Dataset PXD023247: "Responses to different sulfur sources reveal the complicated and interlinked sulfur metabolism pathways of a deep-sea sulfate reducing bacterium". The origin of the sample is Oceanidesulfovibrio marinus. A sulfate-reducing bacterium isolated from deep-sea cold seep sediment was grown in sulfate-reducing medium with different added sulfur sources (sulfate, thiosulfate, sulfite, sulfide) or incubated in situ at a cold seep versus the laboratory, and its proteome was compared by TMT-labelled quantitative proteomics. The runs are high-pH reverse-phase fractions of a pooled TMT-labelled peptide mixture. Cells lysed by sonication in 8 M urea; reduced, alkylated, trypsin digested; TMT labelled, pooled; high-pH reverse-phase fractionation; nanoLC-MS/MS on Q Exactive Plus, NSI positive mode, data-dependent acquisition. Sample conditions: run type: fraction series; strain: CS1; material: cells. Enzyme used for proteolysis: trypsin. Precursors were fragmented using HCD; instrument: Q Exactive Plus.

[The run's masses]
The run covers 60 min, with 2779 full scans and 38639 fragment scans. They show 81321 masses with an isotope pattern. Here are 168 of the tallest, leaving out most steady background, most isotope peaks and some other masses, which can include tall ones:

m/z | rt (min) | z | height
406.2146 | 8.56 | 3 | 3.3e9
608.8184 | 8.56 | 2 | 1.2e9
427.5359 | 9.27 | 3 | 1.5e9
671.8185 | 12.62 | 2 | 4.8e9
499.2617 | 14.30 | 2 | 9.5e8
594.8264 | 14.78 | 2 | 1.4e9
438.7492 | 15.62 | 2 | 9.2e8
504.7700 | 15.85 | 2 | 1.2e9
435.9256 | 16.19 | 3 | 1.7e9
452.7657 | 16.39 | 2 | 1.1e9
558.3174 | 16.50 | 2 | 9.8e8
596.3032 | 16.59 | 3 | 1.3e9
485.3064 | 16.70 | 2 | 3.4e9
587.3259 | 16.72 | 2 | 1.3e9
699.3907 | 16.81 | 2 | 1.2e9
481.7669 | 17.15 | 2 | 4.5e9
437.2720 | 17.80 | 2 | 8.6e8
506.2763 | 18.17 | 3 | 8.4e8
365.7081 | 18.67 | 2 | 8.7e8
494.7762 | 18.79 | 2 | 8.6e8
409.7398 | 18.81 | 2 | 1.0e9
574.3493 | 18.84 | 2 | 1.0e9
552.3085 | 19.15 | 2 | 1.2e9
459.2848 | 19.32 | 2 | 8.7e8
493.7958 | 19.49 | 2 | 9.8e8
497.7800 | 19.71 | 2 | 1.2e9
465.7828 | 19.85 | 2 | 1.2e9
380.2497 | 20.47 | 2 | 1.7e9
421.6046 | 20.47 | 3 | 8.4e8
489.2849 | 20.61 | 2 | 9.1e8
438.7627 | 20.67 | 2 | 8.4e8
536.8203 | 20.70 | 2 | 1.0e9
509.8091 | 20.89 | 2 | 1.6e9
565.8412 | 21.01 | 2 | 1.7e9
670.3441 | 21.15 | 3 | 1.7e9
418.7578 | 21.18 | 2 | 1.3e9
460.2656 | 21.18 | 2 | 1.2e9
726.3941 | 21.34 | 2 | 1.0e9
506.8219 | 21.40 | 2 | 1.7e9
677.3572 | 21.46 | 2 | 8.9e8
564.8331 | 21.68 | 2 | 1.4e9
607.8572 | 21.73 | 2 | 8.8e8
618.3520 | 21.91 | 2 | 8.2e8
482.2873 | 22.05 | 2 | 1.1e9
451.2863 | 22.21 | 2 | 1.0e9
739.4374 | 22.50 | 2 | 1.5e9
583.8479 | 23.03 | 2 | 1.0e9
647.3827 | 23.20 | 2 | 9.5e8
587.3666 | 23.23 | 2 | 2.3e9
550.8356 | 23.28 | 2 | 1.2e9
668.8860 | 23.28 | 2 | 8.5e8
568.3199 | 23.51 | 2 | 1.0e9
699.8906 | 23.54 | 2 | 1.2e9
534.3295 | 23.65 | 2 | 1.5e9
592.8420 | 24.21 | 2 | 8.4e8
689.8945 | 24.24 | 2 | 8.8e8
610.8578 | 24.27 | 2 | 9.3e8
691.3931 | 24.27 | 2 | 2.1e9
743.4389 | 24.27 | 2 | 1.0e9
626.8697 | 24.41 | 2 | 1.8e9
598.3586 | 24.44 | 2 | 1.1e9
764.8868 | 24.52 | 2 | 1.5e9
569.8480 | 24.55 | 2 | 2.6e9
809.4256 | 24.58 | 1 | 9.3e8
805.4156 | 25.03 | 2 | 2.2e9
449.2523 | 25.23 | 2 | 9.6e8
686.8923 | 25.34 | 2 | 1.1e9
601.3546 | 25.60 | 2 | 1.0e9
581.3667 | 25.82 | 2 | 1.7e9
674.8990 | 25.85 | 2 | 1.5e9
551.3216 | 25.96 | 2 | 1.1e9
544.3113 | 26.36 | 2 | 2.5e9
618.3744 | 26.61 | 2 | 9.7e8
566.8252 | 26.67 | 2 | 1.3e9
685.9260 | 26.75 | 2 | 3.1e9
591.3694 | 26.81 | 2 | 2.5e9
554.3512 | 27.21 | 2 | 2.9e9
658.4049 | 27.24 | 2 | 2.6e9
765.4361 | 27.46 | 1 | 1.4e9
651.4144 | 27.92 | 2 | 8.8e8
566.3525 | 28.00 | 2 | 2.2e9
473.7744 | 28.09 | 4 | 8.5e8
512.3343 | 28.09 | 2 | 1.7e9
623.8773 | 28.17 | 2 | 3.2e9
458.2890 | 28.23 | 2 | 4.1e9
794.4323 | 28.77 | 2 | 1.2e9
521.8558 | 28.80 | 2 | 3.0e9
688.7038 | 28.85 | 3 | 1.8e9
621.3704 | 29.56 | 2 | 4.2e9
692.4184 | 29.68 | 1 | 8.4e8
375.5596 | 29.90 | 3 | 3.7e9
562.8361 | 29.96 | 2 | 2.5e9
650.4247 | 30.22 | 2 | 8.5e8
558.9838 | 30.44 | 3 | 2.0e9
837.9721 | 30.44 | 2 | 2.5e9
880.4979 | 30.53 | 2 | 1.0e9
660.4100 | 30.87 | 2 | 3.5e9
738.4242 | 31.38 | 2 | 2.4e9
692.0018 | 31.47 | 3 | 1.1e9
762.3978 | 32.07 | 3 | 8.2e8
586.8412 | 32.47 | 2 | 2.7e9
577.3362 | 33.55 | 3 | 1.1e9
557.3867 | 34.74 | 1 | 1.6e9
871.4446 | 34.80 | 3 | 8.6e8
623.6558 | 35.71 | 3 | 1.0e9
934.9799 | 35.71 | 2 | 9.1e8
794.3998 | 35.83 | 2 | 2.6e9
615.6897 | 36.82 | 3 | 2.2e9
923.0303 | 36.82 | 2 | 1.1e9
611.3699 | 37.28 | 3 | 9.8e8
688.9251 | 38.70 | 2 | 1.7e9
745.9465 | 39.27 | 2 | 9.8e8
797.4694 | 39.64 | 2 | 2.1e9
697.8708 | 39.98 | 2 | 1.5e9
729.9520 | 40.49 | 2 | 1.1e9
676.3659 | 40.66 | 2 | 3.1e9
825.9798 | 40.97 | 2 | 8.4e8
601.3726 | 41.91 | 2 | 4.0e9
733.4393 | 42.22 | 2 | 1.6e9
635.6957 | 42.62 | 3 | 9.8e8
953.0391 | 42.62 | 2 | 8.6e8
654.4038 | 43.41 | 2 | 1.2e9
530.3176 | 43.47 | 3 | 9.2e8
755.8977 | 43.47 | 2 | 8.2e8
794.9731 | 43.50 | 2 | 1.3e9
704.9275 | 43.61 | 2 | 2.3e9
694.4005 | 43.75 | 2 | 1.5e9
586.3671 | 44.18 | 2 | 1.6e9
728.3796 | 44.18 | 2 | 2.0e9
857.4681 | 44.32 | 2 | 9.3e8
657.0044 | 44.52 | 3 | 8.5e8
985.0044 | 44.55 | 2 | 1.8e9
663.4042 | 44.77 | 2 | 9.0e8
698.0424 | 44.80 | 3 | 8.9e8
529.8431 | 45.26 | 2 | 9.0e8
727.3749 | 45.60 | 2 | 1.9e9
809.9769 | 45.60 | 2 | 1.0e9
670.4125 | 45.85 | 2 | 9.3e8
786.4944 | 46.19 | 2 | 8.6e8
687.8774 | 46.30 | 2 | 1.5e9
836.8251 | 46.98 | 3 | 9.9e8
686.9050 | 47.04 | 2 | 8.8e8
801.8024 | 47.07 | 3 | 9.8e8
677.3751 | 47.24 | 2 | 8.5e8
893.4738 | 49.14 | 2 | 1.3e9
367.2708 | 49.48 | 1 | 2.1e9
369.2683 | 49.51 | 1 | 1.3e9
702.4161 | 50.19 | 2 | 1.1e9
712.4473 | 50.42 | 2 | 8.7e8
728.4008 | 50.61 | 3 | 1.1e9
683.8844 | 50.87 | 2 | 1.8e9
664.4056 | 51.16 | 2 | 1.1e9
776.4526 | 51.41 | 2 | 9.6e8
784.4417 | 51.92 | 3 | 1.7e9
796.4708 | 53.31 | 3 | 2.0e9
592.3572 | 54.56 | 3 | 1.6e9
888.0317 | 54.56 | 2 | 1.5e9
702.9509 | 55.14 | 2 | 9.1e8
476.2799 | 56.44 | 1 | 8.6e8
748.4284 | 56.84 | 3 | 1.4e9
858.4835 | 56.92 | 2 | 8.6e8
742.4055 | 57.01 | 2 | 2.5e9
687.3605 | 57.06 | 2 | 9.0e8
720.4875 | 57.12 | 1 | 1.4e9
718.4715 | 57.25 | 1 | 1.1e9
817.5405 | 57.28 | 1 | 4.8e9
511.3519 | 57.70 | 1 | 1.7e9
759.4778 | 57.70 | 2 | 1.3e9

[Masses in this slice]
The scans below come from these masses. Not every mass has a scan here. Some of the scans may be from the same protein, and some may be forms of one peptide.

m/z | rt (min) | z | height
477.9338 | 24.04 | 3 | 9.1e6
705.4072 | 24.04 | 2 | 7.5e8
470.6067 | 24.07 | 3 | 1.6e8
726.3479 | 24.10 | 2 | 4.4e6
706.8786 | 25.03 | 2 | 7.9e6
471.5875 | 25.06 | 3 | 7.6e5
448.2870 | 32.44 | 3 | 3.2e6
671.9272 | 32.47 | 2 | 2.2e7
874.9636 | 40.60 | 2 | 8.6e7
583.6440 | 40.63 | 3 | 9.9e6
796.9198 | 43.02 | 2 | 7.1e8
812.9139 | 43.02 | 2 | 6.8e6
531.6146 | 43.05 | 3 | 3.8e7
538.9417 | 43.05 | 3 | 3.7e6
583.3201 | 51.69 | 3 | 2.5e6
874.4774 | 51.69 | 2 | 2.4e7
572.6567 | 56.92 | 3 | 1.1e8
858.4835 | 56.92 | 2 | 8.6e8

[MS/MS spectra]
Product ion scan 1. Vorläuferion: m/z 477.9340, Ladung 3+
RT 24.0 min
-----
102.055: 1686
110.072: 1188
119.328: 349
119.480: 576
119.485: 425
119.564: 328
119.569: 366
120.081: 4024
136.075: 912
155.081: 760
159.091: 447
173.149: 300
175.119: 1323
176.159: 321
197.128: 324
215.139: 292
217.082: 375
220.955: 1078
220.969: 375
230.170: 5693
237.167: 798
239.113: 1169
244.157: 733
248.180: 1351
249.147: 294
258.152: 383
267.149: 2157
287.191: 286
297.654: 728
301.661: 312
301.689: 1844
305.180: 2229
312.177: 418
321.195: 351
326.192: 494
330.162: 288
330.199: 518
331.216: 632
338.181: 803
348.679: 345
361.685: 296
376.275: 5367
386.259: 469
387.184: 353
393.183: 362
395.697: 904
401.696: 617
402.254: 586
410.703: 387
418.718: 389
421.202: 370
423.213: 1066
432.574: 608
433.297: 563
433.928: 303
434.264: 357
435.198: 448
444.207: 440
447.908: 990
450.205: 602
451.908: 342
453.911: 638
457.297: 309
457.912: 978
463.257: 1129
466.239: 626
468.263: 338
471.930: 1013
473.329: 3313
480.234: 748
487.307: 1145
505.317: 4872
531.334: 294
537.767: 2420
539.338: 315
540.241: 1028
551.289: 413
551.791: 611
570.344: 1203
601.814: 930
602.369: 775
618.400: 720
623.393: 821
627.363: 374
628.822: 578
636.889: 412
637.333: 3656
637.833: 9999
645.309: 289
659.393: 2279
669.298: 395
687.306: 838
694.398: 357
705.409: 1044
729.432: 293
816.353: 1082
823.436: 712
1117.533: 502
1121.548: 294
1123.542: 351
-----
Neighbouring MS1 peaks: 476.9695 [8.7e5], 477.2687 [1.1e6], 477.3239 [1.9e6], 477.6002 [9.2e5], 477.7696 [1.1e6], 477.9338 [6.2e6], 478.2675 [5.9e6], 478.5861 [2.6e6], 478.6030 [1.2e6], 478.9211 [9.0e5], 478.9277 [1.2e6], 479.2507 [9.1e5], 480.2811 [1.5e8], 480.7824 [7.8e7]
Fragment ions: nothing assigned
Best hit: no peptide assigned

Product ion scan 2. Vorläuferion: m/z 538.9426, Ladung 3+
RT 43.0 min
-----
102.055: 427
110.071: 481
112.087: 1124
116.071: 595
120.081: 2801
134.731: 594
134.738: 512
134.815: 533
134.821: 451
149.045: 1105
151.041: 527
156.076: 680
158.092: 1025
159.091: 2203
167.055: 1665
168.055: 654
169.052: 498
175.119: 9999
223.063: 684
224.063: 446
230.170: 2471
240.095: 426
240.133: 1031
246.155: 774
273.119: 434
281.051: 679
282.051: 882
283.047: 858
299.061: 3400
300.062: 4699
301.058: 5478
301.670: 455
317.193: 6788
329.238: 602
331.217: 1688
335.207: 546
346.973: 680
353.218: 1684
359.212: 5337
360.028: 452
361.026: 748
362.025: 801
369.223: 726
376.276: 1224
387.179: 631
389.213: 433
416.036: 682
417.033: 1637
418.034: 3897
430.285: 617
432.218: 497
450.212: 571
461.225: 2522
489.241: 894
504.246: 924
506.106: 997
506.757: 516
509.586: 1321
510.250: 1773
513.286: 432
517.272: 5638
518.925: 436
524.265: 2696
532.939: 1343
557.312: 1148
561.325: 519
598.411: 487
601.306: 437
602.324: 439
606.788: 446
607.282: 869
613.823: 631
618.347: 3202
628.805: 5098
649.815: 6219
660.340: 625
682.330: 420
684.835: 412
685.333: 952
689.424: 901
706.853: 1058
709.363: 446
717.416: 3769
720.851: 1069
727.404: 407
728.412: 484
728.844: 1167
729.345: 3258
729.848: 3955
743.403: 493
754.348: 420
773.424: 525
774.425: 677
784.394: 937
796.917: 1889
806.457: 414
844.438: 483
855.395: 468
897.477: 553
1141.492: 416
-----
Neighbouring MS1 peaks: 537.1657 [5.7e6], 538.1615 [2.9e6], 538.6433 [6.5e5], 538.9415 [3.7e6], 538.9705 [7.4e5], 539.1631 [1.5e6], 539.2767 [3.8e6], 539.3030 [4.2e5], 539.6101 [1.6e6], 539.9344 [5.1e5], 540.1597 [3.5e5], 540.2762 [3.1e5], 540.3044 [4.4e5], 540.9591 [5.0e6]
Fragment ions: nothing assigned
Best hit: unassigned

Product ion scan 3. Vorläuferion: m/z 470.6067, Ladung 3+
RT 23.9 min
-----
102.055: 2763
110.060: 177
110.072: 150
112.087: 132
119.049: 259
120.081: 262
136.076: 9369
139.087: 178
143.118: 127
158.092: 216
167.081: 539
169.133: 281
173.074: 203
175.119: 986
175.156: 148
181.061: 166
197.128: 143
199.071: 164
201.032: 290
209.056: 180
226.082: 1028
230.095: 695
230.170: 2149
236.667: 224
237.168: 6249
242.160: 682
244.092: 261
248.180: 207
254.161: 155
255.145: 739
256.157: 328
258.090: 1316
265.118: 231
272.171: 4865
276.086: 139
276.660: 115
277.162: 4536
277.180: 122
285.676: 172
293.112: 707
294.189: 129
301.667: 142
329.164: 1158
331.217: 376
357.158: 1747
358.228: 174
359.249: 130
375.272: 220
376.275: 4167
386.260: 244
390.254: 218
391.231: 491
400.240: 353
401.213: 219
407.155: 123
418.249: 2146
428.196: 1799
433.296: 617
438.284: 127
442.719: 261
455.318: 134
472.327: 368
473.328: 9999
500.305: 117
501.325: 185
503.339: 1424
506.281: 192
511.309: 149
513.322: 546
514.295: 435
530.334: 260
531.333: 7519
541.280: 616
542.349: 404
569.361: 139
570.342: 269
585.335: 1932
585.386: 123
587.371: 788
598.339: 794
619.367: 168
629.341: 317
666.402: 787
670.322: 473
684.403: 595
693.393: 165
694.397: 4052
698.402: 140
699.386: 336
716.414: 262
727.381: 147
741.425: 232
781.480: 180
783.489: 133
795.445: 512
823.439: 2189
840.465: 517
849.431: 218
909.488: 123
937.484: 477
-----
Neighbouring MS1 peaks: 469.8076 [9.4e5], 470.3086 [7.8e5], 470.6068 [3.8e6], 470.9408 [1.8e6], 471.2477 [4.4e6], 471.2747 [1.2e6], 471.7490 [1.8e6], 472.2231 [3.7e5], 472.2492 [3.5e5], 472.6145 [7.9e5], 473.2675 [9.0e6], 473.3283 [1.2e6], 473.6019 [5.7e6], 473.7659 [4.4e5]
Fragment ions:
y1 +K[+229.1629]: 376.275
y2 +P: 473.328
y2²⁺: 237.168
y3 +N: 587.371
y3²⁺: 294.189
y4 +E: 716.414
b1 +[+229.1629]-T: 331.217
b2 +S: 418.249
b3 +L: 531.333
b4 +Y: 694.397
b5 +E: 823.439
b6 +N: 937.484
y1-NH3: 359.249
y2-H2O: 455.318
y3-H2O: 569.361
y3-NH3: 570.342
y3-NH3²⁺: 285.676
y4-H2O: 698.402
y4-NH3: 699.386
b2-H2O: 400.240
b3-H2O: 513.322
a2: 390.254
a3: 503.339
a4: 666.402
a5: 795.445
a6: 909.488
EN-H2O internal: 226.082
EN internal: 244.092
YE-CO internal: 265.118
YE internal: 293.112
YEN internal: 407.155
immonium E: 102.055
immonium Y: 136.076
intact tag: 230.170
Best hit: [+229.1629]-TSLYENPK[+229.1629], high

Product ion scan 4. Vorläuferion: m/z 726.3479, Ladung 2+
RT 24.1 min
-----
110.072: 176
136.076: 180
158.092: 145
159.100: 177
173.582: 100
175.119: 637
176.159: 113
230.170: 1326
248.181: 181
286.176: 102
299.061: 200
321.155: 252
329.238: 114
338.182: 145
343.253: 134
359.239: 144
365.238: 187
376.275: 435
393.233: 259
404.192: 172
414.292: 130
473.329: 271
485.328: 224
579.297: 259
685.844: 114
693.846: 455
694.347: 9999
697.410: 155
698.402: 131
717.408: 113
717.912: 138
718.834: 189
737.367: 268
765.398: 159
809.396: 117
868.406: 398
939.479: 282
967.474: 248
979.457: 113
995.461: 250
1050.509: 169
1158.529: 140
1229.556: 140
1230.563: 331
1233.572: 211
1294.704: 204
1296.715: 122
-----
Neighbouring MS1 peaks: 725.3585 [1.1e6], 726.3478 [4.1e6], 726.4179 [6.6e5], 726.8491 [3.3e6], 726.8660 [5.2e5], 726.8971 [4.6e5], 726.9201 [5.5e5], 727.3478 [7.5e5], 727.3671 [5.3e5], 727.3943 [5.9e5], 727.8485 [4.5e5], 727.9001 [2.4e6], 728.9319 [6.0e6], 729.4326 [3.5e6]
Fragment ions:
y1 +R: 175.119
y2 +Y: 338.182
b1 +[+229.1629]-Y: 393.233
b3 +GE: 579.297
b5 +SA: 737.367
b6 +M: 868.406
b7 +V: 967.474
y1-NH3: 158.092
y2-NH3: 321.155
y7-CH4SO: 809.396
y9-CH4SO: 995.461
b8-CH4SO: 1050.509
a1: 365.238
a7: 939.479
p-CH4SO²⁺: 694.347
immonium Y: 136.076
intact tag: 230.170
Best hit: [+229.1629]-YGESAMVM[+15.9949]YR, fairly high

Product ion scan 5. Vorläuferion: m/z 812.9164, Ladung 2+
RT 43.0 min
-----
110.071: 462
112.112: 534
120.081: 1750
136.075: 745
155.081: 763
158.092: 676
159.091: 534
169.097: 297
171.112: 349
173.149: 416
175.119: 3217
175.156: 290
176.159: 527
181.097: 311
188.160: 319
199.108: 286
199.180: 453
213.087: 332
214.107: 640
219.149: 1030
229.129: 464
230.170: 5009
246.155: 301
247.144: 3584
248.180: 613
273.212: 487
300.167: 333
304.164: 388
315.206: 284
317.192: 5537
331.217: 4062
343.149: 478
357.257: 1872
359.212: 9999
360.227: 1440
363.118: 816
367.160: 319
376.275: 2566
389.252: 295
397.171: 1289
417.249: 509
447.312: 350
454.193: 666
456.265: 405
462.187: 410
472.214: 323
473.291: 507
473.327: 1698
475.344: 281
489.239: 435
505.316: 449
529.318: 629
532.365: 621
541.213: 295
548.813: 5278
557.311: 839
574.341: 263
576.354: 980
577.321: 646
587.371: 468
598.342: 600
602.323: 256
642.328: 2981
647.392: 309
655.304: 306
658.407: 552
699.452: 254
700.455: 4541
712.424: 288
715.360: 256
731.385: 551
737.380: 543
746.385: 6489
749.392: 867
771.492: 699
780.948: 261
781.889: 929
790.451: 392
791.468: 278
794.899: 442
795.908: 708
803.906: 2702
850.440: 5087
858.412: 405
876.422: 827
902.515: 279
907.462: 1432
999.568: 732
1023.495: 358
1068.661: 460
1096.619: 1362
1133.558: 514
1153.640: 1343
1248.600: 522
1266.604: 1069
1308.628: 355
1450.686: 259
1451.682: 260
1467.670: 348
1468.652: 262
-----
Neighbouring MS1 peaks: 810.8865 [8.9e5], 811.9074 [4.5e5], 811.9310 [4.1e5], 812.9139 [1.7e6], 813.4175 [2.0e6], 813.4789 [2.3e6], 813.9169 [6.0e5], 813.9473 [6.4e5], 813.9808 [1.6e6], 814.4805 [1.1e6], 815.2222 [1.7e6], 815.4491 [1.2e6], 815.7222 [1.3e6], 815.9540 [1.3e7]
Fragment ions:
y1 +R: 175.119
y2 +A: 246.155
y3 +A: 317.192
y5 +GD: 489.239
y6 +I: 602.323
y7 +F: 749.392
y8 +T: 850.440
y11 +PTW[+31.9898]: 1266.604
b1 +[+229.1629]-E: 359.212
b2 +P: 456.265
b3 +T: 557.311
b5 +W[+31.9898]T: 876.422
b6 +F: 1023.495
b9 +IGD: 1308.628
y1-NH3: 158.092
y2-NH3: 229.129
y3-NH3: 300.167
y5-NH3: 472.214
y7-H2O: 731.385
y11-H2O: 1248.600
b5-H2O: 858.412
a1: 331.217
a3: 529.318
p-H2O²⁺: 803.906
immonium F: 120.081
immonium W: 159.091
intact tag: 230.170
Best hit: [+229.1629]-EPTW[+31.9898]TFIGDAAR, fairly high

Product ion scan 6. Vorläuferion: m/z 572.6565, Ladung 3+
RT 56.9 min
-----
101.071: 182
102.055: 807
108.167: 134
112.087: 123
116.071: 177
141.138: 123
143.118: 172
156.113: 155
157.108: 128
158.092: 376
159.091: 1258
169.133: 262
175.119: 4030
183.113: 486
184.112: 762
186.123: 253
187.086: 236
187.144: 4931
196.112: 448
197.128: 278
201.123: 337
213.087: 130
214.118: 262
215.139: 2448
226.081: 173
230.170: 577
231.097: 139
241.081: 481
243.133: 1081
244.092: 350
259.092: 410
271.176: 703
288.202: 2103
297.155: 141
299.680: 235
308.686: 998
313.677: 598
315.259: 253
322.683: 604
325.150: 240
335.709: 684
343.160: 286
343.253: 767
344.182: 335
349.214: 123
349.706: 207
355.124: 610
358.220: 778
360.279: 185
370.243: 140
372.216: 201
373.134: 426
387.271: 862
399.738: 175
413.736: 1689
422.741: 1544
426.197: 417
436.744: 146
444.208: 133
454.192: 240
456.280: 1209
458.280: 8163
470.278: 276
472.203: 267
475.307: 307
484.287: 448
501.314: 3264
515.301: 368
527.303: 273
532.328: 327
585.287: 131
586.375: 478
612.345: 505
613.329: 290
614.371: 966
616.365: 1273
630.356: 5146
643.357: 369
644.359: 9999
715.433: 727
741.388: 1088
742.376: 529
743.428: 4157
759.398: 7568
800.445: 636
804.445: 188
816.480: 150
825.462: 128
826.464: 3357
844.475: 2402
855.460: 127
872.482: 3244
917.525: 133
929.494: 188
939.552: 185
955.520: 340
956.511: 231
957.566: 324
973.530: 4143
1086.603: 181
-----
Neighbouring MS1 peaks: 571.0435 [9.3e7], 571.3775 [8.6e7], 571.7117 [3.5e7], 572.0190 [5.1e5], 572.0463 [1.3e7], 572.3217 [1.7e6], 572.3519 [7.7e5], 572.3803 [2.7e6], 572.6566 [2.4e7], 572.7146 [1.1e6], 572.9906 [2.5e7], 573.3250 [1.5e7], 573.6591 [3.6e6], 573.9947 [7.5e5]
Fragment ions:
y1 +R: 175.119
y2 +L: 288.202
y3 +V: 387.271
y4 +N: 501.314
y5 +E: 630.356
y6 +E: 759.398
y7 +L: 872.482
y7²⁺: 436.744
y8 +T: 973.530
b1 +[+229.1629]-L: 343.253
b2 +D: 458.280
b3 +W: 644.359
b4 +V: 743.428
b5 +T: 844.475
b6 +L: 957.566
b7 +E: 1086.603
y1-H2O: 157.108
y1-NH3: 158.092
y2-NH3: 271.176
y3-NH3: 370.243
y4-NH3: 484.287
y5-H2O: 612.345
y5-NH3: 613.329
y6-H2O: 741.388
y6-NH3: 742.376
y7-NH3: 855.460
y8-H2O: 955.520
y8-NH3: 956.511
b5-H2O: 826.464
b6-H2O: 939.552
a1: 315.259
a3: 616.365
a4: 715.433
a5: 816.480
VT-H2O internal: 183.113
NV-CO internal: 186.123
TL-CO internal: 187.144
TL-H2O internal: 197.128
VT internal: 201.123
NV internal: 214.118
TL internal: 215.139
EN-H2O internal: 226.081
EE-CO internal: 231.097
EE-H2O internal: 241.081
LE internal: 243.133
EN internal: 244.092
EE internal: 259.092
ENV-H2O internal: 325.150
ENV internal: 343.160
TLE internal: 344.182
EEN-H2O internal: 355.124
EEN internal: 373.134
EENV internal: 472.203
immonium E: 102.055
immonium R-NH3: 112.087
immonium W: 159.091
intact tag: 230.170
Best hit: [+229.1629]-LDWVTLEENVLR, high

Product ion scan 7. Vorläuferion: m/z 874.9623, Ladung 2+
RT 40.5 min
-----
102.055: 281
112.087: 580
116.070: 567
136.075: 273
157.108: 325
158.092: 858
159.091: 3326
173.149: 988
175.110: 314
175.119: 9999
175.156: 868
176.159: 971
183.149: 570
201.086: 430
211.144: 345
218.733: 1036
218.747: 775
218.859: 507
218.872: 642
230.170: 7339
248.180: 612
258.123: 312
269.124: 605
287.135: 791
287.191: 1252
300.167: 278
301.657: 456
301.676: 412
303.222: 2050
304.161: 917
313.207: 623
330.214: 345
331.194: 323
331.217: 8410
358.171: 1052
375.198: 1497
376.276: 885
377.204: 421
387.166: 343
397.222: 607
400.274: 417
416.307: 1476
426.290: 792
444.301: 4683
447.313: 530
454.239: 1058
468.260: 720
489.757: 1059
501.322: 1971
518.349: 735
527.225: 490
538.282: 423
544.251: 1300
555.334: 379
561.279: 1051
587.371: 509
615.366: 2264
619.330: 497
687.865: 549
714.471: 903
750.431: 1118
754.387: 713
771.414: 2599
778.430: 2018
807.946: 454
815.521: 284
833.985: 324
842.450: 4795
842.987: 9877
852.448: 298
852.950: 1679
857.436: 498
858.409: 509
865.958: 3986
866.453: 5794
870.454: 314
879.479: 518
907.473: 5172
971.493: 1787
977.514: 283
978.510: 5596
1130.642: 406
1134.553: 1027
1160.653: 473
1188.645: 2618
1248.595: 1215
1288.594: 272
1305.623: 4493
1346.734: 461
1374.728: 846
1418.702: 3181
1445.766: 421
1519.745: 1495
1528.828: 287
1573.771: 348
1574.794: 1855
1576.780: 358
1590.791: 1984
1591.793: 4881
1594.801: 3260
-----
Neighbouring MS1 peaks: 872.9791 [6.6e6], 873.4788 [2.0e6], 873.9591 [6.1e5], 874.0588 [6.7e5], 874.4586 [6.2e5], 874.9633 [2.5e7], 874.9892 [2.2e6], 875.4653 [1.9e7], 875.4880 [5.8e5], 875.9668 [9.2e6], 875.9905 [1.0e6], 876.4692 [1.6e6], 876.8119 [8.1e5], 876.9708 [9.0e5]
Fragment ions:
y1 +R: 175.119
y2 +E: 304.161
y3 +A: 375.198
y4 +W: 561.279
y6 +PI: 771.414
y7 +A: 842.450
y8 +E: 971.493
y9 +Y: 1134.553
y10 +N: 1248.595
y11 +G: 1305.623
y12 +I: 1418.702
b1 +[+229.1629]-T: 331.217
b2 +I: 444.301
b3 +G: 501.322
b4 +N: 615.366
b5 +Y: 778.430
b6 +E: 907.473
b7 +A: 978.510
b9 +PI: 1188.645
b10 +W: 1374.728
b11 +A: 1445.766
b12 +E: 1574.794
y1-H2O: 157.108
y1-NH3: 158.092
y2-NH3: 287.135
y3-NH3: 358.171
y4-NH3: 544.251
y6-NH3: 754.387
y6-H2O²⁺: 377.204
y11-NH3: 1288.594
b2-H2O: 426.290
a1: 303.222
a2: 416.307
a4: 587.371
a5: 750.431
a6: 879.479
a9: 1160.653
a10: 1346.734
p-H2O²⁺: 865.958
p-NH3²⁺: 866.453
PI-CO internal: 183.149
EA internal: 201.086
PI internal: 211.144
WA internal: 258.123
WAE internal: 387.166
PIW internal: 397.222
APIW internal: 468.260
immonium E: 102.055
immonium R-NH3: 112.087
immonium Y: 136.075
immonium W: 159.091
intact tag: 230.170
Best hit: [+229.1629]-TIGNYEAPIWAER, high

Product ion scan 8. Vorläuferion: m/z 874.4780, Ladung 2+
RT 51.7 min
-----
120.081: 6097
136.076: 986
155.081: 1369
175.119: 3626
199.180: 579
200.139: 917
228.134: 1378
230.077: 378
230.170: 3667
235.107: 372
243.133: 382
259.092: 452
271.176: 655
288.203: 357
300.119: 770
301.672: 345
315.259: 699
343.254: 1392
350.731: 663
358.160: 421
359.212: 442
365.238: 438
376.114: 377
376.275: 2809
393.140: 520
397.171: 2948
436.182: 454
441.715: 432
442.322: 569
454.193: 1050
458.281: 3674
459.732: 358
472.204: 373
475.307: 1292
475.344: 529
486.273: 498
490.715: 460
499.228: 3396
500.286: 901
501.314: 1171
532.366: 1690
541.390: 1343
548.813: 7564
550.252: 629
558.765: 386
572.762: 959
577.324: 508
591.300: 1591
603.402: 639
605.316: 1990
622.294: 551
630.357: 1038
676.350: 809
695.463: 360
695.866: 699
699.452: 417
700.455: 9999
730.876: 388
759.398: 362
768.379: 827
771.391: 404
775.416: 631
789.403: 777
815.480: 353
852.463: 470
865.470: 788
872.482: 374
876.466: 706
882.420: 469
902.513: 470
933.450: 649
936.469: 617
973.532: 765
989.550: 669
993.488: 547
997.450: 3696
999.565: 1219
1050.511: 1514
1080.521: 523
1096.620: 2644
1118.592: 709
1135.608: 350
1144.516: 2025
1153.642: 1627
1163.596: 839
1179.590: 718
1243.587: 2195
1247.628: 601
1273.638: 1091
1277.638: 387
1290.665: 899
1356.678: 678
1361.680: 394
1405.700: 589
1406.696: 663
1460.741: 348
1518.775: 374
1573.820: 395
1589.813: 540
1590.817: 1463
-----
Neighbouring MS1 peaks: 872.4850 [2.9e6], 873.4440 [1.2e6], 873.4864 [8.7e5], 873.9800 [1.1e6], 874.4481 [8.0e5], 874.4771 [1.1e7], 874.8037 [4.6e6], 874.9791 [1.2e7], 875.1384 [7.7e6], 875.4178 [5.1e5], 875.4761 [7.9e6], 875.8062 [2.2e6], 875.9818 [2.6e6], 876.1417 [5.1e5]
Against scan 6, this peptide measures about 31.99 Da heavier. Recurring here: scan 6's b2, y1, y2, y4, y5, y6, y7 and y8. Moved by the same mass: that scan's b3 to 676.350, b4 to 775.416, b5 to 876.466, b6 to 989.550, b7 to 1118.592.
Fragment ions:
y1 +R: 175.119
y2 +L: 288.203
y4 +NV: 501.314
y5 +E: 630.357
y6 +E: 759.398
y7 +L: 872.482
y8 +T: 973.532
y10 +W[+31.9898]V: 1290.665
y11 +D: 1405.700
b1 +[+229.1629]-L: 343.254
b2 +D: 458.281
b3 +W[+31.9898]: 676.350
b4 +V: 775.416
b5 +T: 876.466
b6 +L: 989.550
b7 +E: 1118.592
b8 +E: 1247.628
b9 +N: 1361.680
b10 +V: 1460.741
b11 +L: 1573.820
y2-NH3: 271.176
y10-NH3: 1273.638
a1: 315.259
p-H2O²⁺: 865.470
intact tag: 230.170
y11 M+1: 1406.696
Best hit: [+229.1629]-LDW[+31.9898]VTLEENVLR, fairly high

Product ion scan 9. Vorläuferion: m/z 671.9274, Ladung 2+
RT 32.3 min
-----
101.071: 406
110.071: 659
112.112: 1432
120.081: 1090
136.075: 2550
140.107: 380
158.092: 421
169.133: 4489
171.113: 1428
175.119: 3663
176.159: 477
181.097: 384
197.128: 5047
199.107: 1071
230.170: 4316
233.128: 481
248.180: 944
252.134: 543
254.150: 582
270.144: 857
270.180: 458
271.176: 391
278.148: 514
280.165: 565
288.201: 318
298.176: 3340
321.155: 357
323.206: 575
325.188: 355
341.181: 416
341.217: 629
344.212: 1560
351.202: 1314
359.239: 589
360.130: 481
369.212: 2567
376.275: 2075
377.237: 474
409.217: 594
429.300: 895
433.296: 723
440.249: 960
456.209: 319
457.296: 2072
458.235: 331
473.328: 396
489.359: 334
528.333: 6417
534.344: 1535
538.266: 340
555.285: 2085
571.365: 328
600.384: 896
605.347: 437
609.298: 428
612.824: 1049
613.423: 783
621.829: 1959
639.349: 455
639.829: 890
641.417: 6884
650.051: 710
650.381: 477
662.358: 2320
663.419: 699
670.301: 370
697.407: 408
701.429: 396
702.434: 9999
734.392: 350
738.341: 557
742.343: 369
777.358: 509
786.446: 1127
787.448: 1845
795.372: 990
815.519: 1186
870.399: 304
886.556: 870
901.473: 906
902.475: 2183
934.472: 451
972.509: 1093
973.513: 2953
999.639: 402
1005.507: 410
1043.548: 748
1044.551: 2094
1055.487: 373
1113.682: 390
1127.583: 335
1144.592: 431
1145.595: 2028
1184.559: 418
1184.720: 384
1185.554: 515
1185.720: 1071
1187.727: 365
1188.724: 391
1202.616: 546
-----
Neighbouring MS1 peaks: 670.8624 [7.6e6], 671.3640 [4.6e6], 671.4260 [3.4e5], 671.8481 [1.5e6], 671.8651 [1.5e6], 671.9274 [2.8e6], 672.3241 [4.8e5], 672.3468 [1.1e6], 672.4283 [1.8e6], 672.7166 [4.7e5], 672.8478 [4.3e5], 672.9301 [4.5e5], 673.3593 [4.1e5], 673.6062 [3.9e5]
Fragment ions:
y1 +K[+229.1629]: 376.275
y3 +GT: 534.344
y5 +PA: 702.434
y6 +I: 815.519
y7 +A: 886.556
y8 +L: 999.639
b1 +[+229.1629]-N: 344.212
b2 +L: 457.296
b3 +A: 528.333
b4 +I: 641.417
a2: 429.300
a4: 613.423
p-NH3²⁺: 663.419
intact tag: 230.170
Best hit: [+229.1629]-NLAIPAGTK[+229.1629], high

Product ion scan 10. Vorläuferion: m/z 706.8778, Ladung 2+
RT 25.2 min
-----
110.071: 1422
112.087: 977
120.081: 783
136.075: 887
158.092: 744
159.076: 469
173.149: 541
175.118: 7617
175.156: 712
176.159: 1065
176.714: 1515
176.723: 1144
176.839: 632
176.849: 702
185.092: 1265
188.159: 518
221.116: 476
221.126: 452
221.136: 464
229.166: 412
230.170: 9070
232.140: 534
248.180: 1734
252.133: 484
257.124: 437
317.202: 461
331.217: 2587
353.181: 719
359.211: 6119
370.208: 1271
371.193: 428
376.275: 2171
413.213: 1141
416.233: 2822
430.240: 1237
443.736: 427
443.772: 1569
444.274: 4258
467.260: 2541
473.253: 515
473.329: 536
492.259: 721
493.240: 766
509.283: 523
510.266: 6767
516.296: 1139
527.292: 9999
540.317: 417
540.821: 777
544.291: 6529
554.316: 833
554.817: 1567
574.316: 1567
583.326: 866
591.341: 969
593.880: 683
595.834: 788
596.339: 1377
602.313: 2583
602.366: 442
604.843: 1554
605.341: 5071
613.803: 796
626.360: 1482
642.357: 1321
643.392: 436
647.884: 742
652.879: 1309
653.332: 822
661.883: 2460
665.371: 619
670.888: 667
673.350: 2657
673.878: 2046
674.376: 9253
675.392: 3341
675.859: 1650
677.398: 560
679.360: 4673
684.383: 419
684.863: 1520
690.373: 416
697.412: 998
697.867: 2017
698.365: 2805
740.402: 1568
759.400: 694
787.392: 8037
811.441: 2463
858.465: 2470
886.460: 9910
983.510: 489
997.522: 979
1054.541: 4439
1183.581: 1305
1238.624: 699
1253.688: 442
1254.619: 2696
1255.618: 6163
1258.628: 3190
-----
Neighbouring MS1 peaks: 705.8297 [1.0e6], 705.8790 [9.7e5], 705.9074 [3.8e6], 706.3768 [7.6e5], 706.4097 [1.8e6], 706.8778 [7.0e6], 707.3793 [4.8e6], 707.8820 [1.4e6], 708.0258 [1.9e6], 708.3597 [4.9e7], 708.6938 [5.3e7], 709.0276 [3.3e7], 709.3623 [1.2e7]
Fragment ions:
y1 +R: 175.118
y4 +PGT: 430.240
y5 +P: 527.292
y6 +V: 626.360
y7 +N: 740.402
y8 +A: 811.441
y9 +W: 997.522
y10 +G: 1054.541
b1 +[+229.1629]-E: 359.211
b2 +G: 416.233
b3 +W: 602.313
b4 +A: 673.350
b5 +N: 787.392
b6 +V: 886.460
b7 +P: 983.510
b10 +PGT: 1238.624
y1-NH3: 158.092
y4-NH3: 413.213
y5-H2O: 509.283
y5-NH3: 510.266
a1: 331.217
a3: 574.316
a5: 759.400
a6: 858.465
p-H2O²⁺: 697.867
p-NH3²⁺: 698.365
GT internal: 159.076
PPG internal: 252.133
PPGT internal: 353.181
immonium R-NH3: 112.087
intact tag: 230.170
Best hit: [+229.1629]-EGWANVPPGTR, high

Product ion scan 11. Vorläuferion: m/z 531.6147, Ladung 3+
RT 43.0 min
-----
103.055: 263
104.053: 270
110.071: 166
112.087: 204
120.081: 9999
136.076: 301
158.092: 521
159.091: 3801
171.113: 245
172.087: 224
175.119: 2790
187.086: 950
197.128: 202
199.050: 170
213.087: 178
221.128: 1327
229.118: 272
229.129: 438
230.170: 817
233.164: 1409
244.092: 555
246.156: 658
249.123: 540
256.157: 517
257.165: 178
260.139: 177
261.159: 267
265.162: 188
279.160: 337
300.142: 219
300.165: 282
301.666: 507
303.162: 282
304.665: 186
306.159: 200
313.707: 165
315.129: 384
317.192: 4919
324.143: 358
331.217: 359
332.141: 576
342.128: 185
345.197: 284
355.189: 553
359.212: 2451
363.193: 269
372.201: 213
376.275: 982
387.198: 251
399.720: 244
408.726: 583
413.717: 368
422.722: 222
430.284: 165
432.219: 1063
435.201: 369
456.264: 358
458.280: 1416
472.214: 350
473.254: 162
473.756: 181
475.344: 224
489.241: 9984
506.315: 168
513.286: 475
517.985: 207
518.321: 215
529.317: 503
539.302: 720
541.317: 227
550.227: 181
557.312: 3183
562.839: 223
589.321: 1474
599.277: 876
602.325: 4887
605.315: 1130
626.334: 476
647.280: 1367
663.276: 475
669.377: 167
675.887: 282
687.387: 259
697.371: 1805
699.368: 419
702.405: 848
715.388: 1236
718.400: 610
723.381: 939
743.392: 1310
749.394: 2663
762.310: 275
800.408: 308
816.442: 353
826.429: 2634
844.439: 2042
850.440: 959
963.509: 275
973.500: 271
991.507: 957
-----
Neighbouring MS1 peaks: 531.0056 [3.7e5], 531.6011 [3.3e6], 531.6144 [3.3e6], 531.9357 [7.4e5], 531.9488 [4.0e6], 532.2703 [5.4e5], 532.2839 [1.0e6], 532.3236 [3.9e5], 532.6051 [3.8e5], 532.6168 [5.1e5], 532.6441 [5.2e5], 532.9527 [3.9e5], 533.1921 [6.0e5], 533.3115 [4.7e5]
Compared with scan 5, the neutral mass is about 32.00 Da lighter. Shared peaks include that scan's b3, y1, y2, y3, y5, y6, y7 and y8. Shifted by that mass: scan 5's b5 to 844.439, b6 to 991.507.
Fragment ions:
y1 +R: 175.119
y2 +A: 246.156
y3 +A: 317.192
y4 +D: 432.219
y5 +G: 489.241
y6 +I: 602.325
y6²⁺: 301.666
y7 +F: 749.394
y8 +T: 850.440
b1 +[+229.1629]-E: 359.212
b2 +P: 456.264
b3 +T: 557.312
b4 +W: 743.392
b5 +T: 844.439
b6 +F: 991.507
y1-NH3: 158.092
y2-NH3: 229.129
y3-NH3: 300.165
y5-NH3: 472.214
b3-H2O: 539.302
b5-H2O: 826.429
b6-H2O: 973.500
a1: 331.217
a3: 529.317
a5: 816.442
a6: 963.509
IG internal: 171.113
TF-CO internal: 221.128
FI-CO internal: 233.164
GDA internal: 244.092
TF internal: 249.123
FI internal: 261.159
GDAA internal: 315.129
WTF internal: 435.201
immonium R-NH3: 112.087
immonium F: 120.081
immonium W: 159.091
intact tag: 230.170
Best hit: [+229.1629]-EPTWTFIGDAAR, high

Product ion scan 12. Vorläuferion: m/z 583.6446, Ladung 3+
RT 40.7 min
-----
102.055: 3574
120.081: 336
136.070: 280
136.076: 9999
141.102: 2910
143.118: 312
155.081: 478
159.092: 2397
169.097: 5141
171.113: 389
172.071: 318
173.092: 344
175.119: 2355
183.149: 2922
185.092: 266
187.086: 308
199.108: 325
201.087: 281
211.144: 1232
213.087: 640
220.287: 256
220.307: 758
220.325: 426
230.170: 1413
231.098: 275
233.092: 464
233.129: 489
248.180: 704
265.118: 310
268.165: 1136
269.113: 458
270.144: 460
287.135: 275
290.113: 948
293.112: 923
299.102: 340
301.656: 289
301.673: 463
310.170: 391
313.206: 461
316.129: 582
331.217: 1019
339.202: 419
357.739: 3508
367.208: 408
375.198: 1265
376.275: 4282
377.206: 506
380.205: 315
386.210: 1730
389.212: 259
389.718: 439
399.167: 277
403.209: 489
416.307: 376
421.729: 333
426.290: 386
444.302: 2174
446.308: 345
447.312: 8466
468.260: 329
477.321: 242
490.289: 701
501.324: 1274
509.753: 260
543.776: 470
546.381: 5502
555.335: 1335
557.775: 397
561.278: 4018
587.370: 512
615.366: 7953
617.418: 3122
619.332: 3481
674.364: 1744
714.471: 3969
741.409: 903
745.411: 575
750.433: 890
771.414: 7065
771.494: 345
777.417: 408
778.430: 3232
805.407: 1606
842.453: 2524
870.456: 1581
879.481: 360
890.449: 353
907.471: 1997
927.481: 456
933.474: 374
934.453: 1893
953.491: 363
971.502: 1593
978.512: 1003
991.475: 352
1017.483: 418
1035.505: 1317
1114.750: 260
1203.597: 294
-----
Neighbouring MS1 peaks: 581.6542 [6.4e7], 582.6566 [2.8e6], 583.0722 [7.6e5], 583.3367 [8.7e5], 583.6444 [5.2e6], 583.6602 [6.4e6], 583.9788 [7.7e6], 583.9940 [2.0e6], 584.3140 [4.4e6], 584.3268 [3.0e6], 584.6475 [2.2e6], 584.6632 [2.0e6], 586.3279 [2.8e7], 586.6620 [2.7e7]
The same neutral mass as scan 7, in a different charge state and at about the same time. Shared peaks include that scan's b6, b7, y1, y3, y4, y6, y7 and y8.
Fragment ions:
y1 +R: 175.119
y3 +AE: 375.198
y4 +W: 561.278
y5 +I: 674.364
y6 +P: 771.414
y6²⁺: 386.210
y7 +A: 842.453
y7²⁺: 421.729
y8 +E: 971.502
b1 +[+229.1629]-T: 331.217
b2 +I: 444.302
b3 +G: 501.324
b4 +N: 615.366
b5 +Y: 778.430
b6 +E: 907.471
b7 +A: 978.512
y2-NH3: 287.135
y6-H2O²⁺: 377.206
y8-H2O: 953.491
b2-H2O: 426.290
b6-NH3: 890.449
a2: 416.307
a4: 587.370
a5: 750.433
a6: 879.481
AP-CO internal: 141.102
IG-CO internal: 143.118
AP internal: 169.097
IG internal: 171.113
GN internal: 172.071
EA-CO internal: 173.092
PI-CO internal: 183.149
EA internal: 201.087
PI internal: 211.144
YE-CO internal: 265.118
YE internal: 293.112
APIW internal: 468.260
immonium E: 102.055
immonium Y: 136.076
immonium W: 159.092
intact tag: 230.170
Best hit: [+229.1629]-TIGNYEAPIWAER, high

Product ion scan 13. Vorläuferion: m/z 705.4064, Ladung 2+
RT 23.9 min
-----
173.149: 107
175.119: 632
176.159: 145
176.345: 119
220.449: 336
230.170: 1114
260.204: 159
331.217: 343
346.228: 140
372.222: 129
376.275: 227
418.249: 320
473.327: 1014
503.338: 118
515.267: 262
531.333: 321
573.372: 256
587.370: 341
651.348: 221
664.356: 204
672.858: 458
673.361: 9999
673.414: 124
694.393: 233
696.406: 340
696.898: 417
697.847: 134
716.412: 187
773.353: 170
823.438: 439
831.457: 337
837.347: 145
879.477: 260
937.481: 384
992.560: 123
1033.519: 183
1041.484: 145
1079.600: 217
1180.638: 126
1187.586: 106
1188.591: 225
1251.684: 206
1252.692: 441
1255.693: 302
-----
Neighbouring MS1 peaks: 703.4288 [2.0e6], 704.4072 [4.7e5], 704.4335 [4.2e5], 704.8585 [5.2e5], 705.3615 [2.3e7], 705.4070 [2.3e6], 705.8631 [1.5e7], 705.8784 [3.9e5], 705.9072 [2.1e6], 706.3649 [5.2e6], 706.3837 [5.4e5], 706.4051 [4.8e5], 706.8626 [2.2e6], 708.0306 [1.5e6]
The same neutral mass as scan 3, in a different charge state and at about the same time. Recurring here: that scan's b3, b4, b5, b6, y1, y2, y3 and y4.
Fragment ions:
y1 +K[+229.1629]: 376.275
y2 +P: 473.327
y3 +N: 587.370
y4 +E: 716.412
y5 +Y: 879.477
y6 +L: 992.560
y7 +S: 1079.600
b1 +[+229.1629]-T: 331.217
b2 +S: 418.249
b3 +L: 531.333
b4 +Y: 694.393
b5 +E: 823.438
b6 +N: 937.481
a3: 503.338
p-H2O²⁺: 696.406
intact tag: 230.170
Best hit: [+229.1629]-TSLYENPK[+229.1629], high

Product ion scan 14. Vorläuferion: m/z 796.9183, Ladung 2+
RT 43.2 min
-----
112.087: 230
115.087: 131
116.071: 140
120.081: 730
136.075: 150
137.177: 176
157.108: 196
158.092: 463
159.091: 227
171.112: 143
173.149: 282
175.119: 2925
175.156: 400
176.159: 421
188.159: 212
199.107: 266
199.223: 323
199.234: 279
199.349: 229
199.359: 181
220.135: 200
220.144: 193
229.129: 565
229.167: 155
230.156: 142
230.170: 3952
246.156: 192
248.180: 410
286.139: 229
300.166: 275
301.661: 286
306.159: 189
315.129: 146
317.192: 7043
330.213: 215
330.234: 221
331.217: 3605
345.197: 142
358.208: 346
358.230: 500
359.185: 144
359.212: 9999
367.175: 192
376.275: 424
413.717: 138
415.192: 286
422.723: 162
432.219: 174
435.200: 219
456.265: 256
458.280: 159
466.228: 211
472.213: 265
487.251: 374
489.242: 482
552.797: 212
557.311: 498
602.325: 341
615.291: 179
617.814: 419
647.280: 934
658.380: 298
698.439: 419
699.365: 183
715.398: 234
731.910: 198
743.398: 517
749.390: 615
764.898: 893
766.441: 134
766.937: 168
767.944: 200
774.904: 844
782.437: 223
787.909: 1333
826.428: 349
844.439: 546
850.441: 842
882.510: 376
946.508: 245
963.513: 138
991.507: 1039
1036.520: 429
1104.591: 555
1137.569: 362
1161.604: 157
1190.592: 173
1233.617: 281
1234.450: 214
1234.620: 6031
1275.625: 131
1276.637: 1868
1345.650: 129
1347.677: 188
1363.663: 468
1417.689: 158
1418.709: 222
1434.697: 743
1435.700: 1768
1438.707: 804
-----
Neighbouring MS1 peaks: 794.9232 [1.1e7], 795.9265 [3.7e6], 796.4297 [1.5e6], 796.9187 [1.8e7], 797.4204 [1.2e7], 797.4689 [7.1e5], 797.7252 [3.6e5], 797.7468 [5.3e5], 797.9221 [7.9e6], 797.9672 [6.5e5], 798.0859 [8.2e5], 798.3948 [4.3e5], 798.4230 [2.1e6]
Same neutral mass as scan 11, at another charge and at about the same time. Recurring here: that scan's y1, y2, y3, y4, y5, y6, y7 and y8.
Fragment ions:
y1 +R: 175.119
y2 +A: 246.156
y3 +A: 317.192
y4 +D: 432.219
y5 +G: 489.242
y6 +I: 602.325
y7 +F: 749.390
y8 +T: 850.441
y9 +W: 1036.520
y10 +T: 1137.569
y11 +P: 1234.620
y11²⁺: 617.814
b1 +[+229.1629]-E: 359.212
b2 +P: 456.265
b3 +T: 557.311
b4 +W: 743.398
b5 +T: 844.439
b6 +F: 991.507
b7 +I: 1104.591
b8 +G: 1161.604
b9 +D: 1276.637
b10 +A: 1347.677
b11 +A: 1418.709
y1-H2O: 157.108
y1-NH3: 158.092
y2-NH3: 229.129
y3-NH3: 300.166
y4-NH3: 415.192
y5-NH3: 472.213
b5-H2O: 826.428
a1: 331.217
a4: 715.398
a6: 963.513
p-H2O²⁺: 787.909
IG internal: 171.112
PT internal: 199.107
IGD internal: 286.139
GDAA internal: 315.129
WTF internal: 435.200
immonium R-NH3: 112.087
immonium F: 120.081
immonium W: 159.091
intact tag: 230.170
Best hit: [+229.1629]-EPTWTFIGDAAR, high

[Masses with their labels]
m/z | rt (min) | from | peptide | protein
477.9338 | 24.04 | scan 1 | unassigned | -
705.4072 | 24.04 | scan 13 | [+229.1629]-TSLYENPK[+229.1629] | Sugar ABC transporter substrate-binding protein (A0ABX6NKW4)
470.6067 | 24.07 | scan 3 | [+229.1629]-TSLYENPK[+229.1629] | Sugar ABC transporter substrate-binding protein (A0ABX6NKW4)
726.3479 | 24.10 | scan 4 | [+229.1629]-YGESAMVM[+15.9949]YR | Sugar ABC transporter substrate-binding protein (A0ABX6NKW4)
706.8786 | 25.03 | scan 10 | [+229.1629]-EGWANVPPGTR | Sugar ABC transporter substrate-binding protein (A0ABX6NKW4)
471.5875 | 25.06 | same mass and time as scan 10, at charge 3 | [+229.1629]-EGWANVPPGTR | Sugar ABC transporter substrate-binding protein (A0ABX6NKW4)
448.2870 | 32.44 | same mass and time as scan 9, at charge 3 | [+229.1629]-NLAIPAGTK[+229.1629] | Sugar ABC transporter substrate-binding protein (A0ABX6NKW4)
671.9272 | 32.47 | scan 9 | [+229.1629]-NLAIPAGTK[+229.1629] | Sugar ABC transporter substrate-binding protein (A0ABX6NKW4)
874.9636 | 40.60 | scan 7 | [+229.1629]-TIGNYEAPIWAER | Sugar ABC transporter substrate-binding protein (A0ABX6NKW4)
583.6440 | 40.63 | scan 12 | [+229.1629]-TIGNYEAPIWAER | Sugar ABC transporter substrate-binding protein (A0ABX6NKW4)
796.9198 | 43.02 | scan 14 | [+229.1629]-EPTWTFIGDAAR | Sugar ABC transporter substrate-binding protein (A0ABX6NKW4)
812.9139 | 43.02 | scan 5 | [+229.1629]-EPTW[+31.9898]TFIGDAAR | Sugar ABC transporter substrate-binding protein (A0ABX6NKW4)
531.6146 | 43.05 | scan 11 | [+229.1629]-EPTWTFIGDAAR | Sugar ABC transporter substrate-binding protein (A0ABX6NKW4)
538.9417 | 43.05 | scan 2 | unassigned | -
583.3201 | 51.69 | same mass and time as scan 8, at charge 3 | [+229.1629]-LDW[+31.9898]VTLEENVLR | Sugar ABC transporter substrate-binding protein (A0ABX6NKW4)
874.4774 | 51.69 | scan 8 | [+229.1629]-LDW[+31.9898]VTLEENVLR | Sugar ABC transporter substrate-binding protein (A0ABX6NKW4)
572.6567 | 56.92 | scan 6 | [+229.1629]-LDWVTLEENVLR | Sugar ABC transporter substrate-binding protein (A0ABX6NKW4)
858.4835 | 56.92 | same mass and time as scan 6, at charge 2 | [+229.1629]-LDWVTLEENVLR | Sugar ABC transporter substrate-binding protein (A0ABX6NKW4)

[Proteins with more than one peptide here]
- Scans 3, 4, 5, 6, 7, 8, 9, 10, 11, 12, 13 and 14: 7 peptides of Sugar ABC transporter substrate-binding protein (E8L03_11650, A0ABX6NKW4). These scans cover residues 44-55, 73-85, 123-132, 146-157, 291-299 and 324-342 of its 426 residues.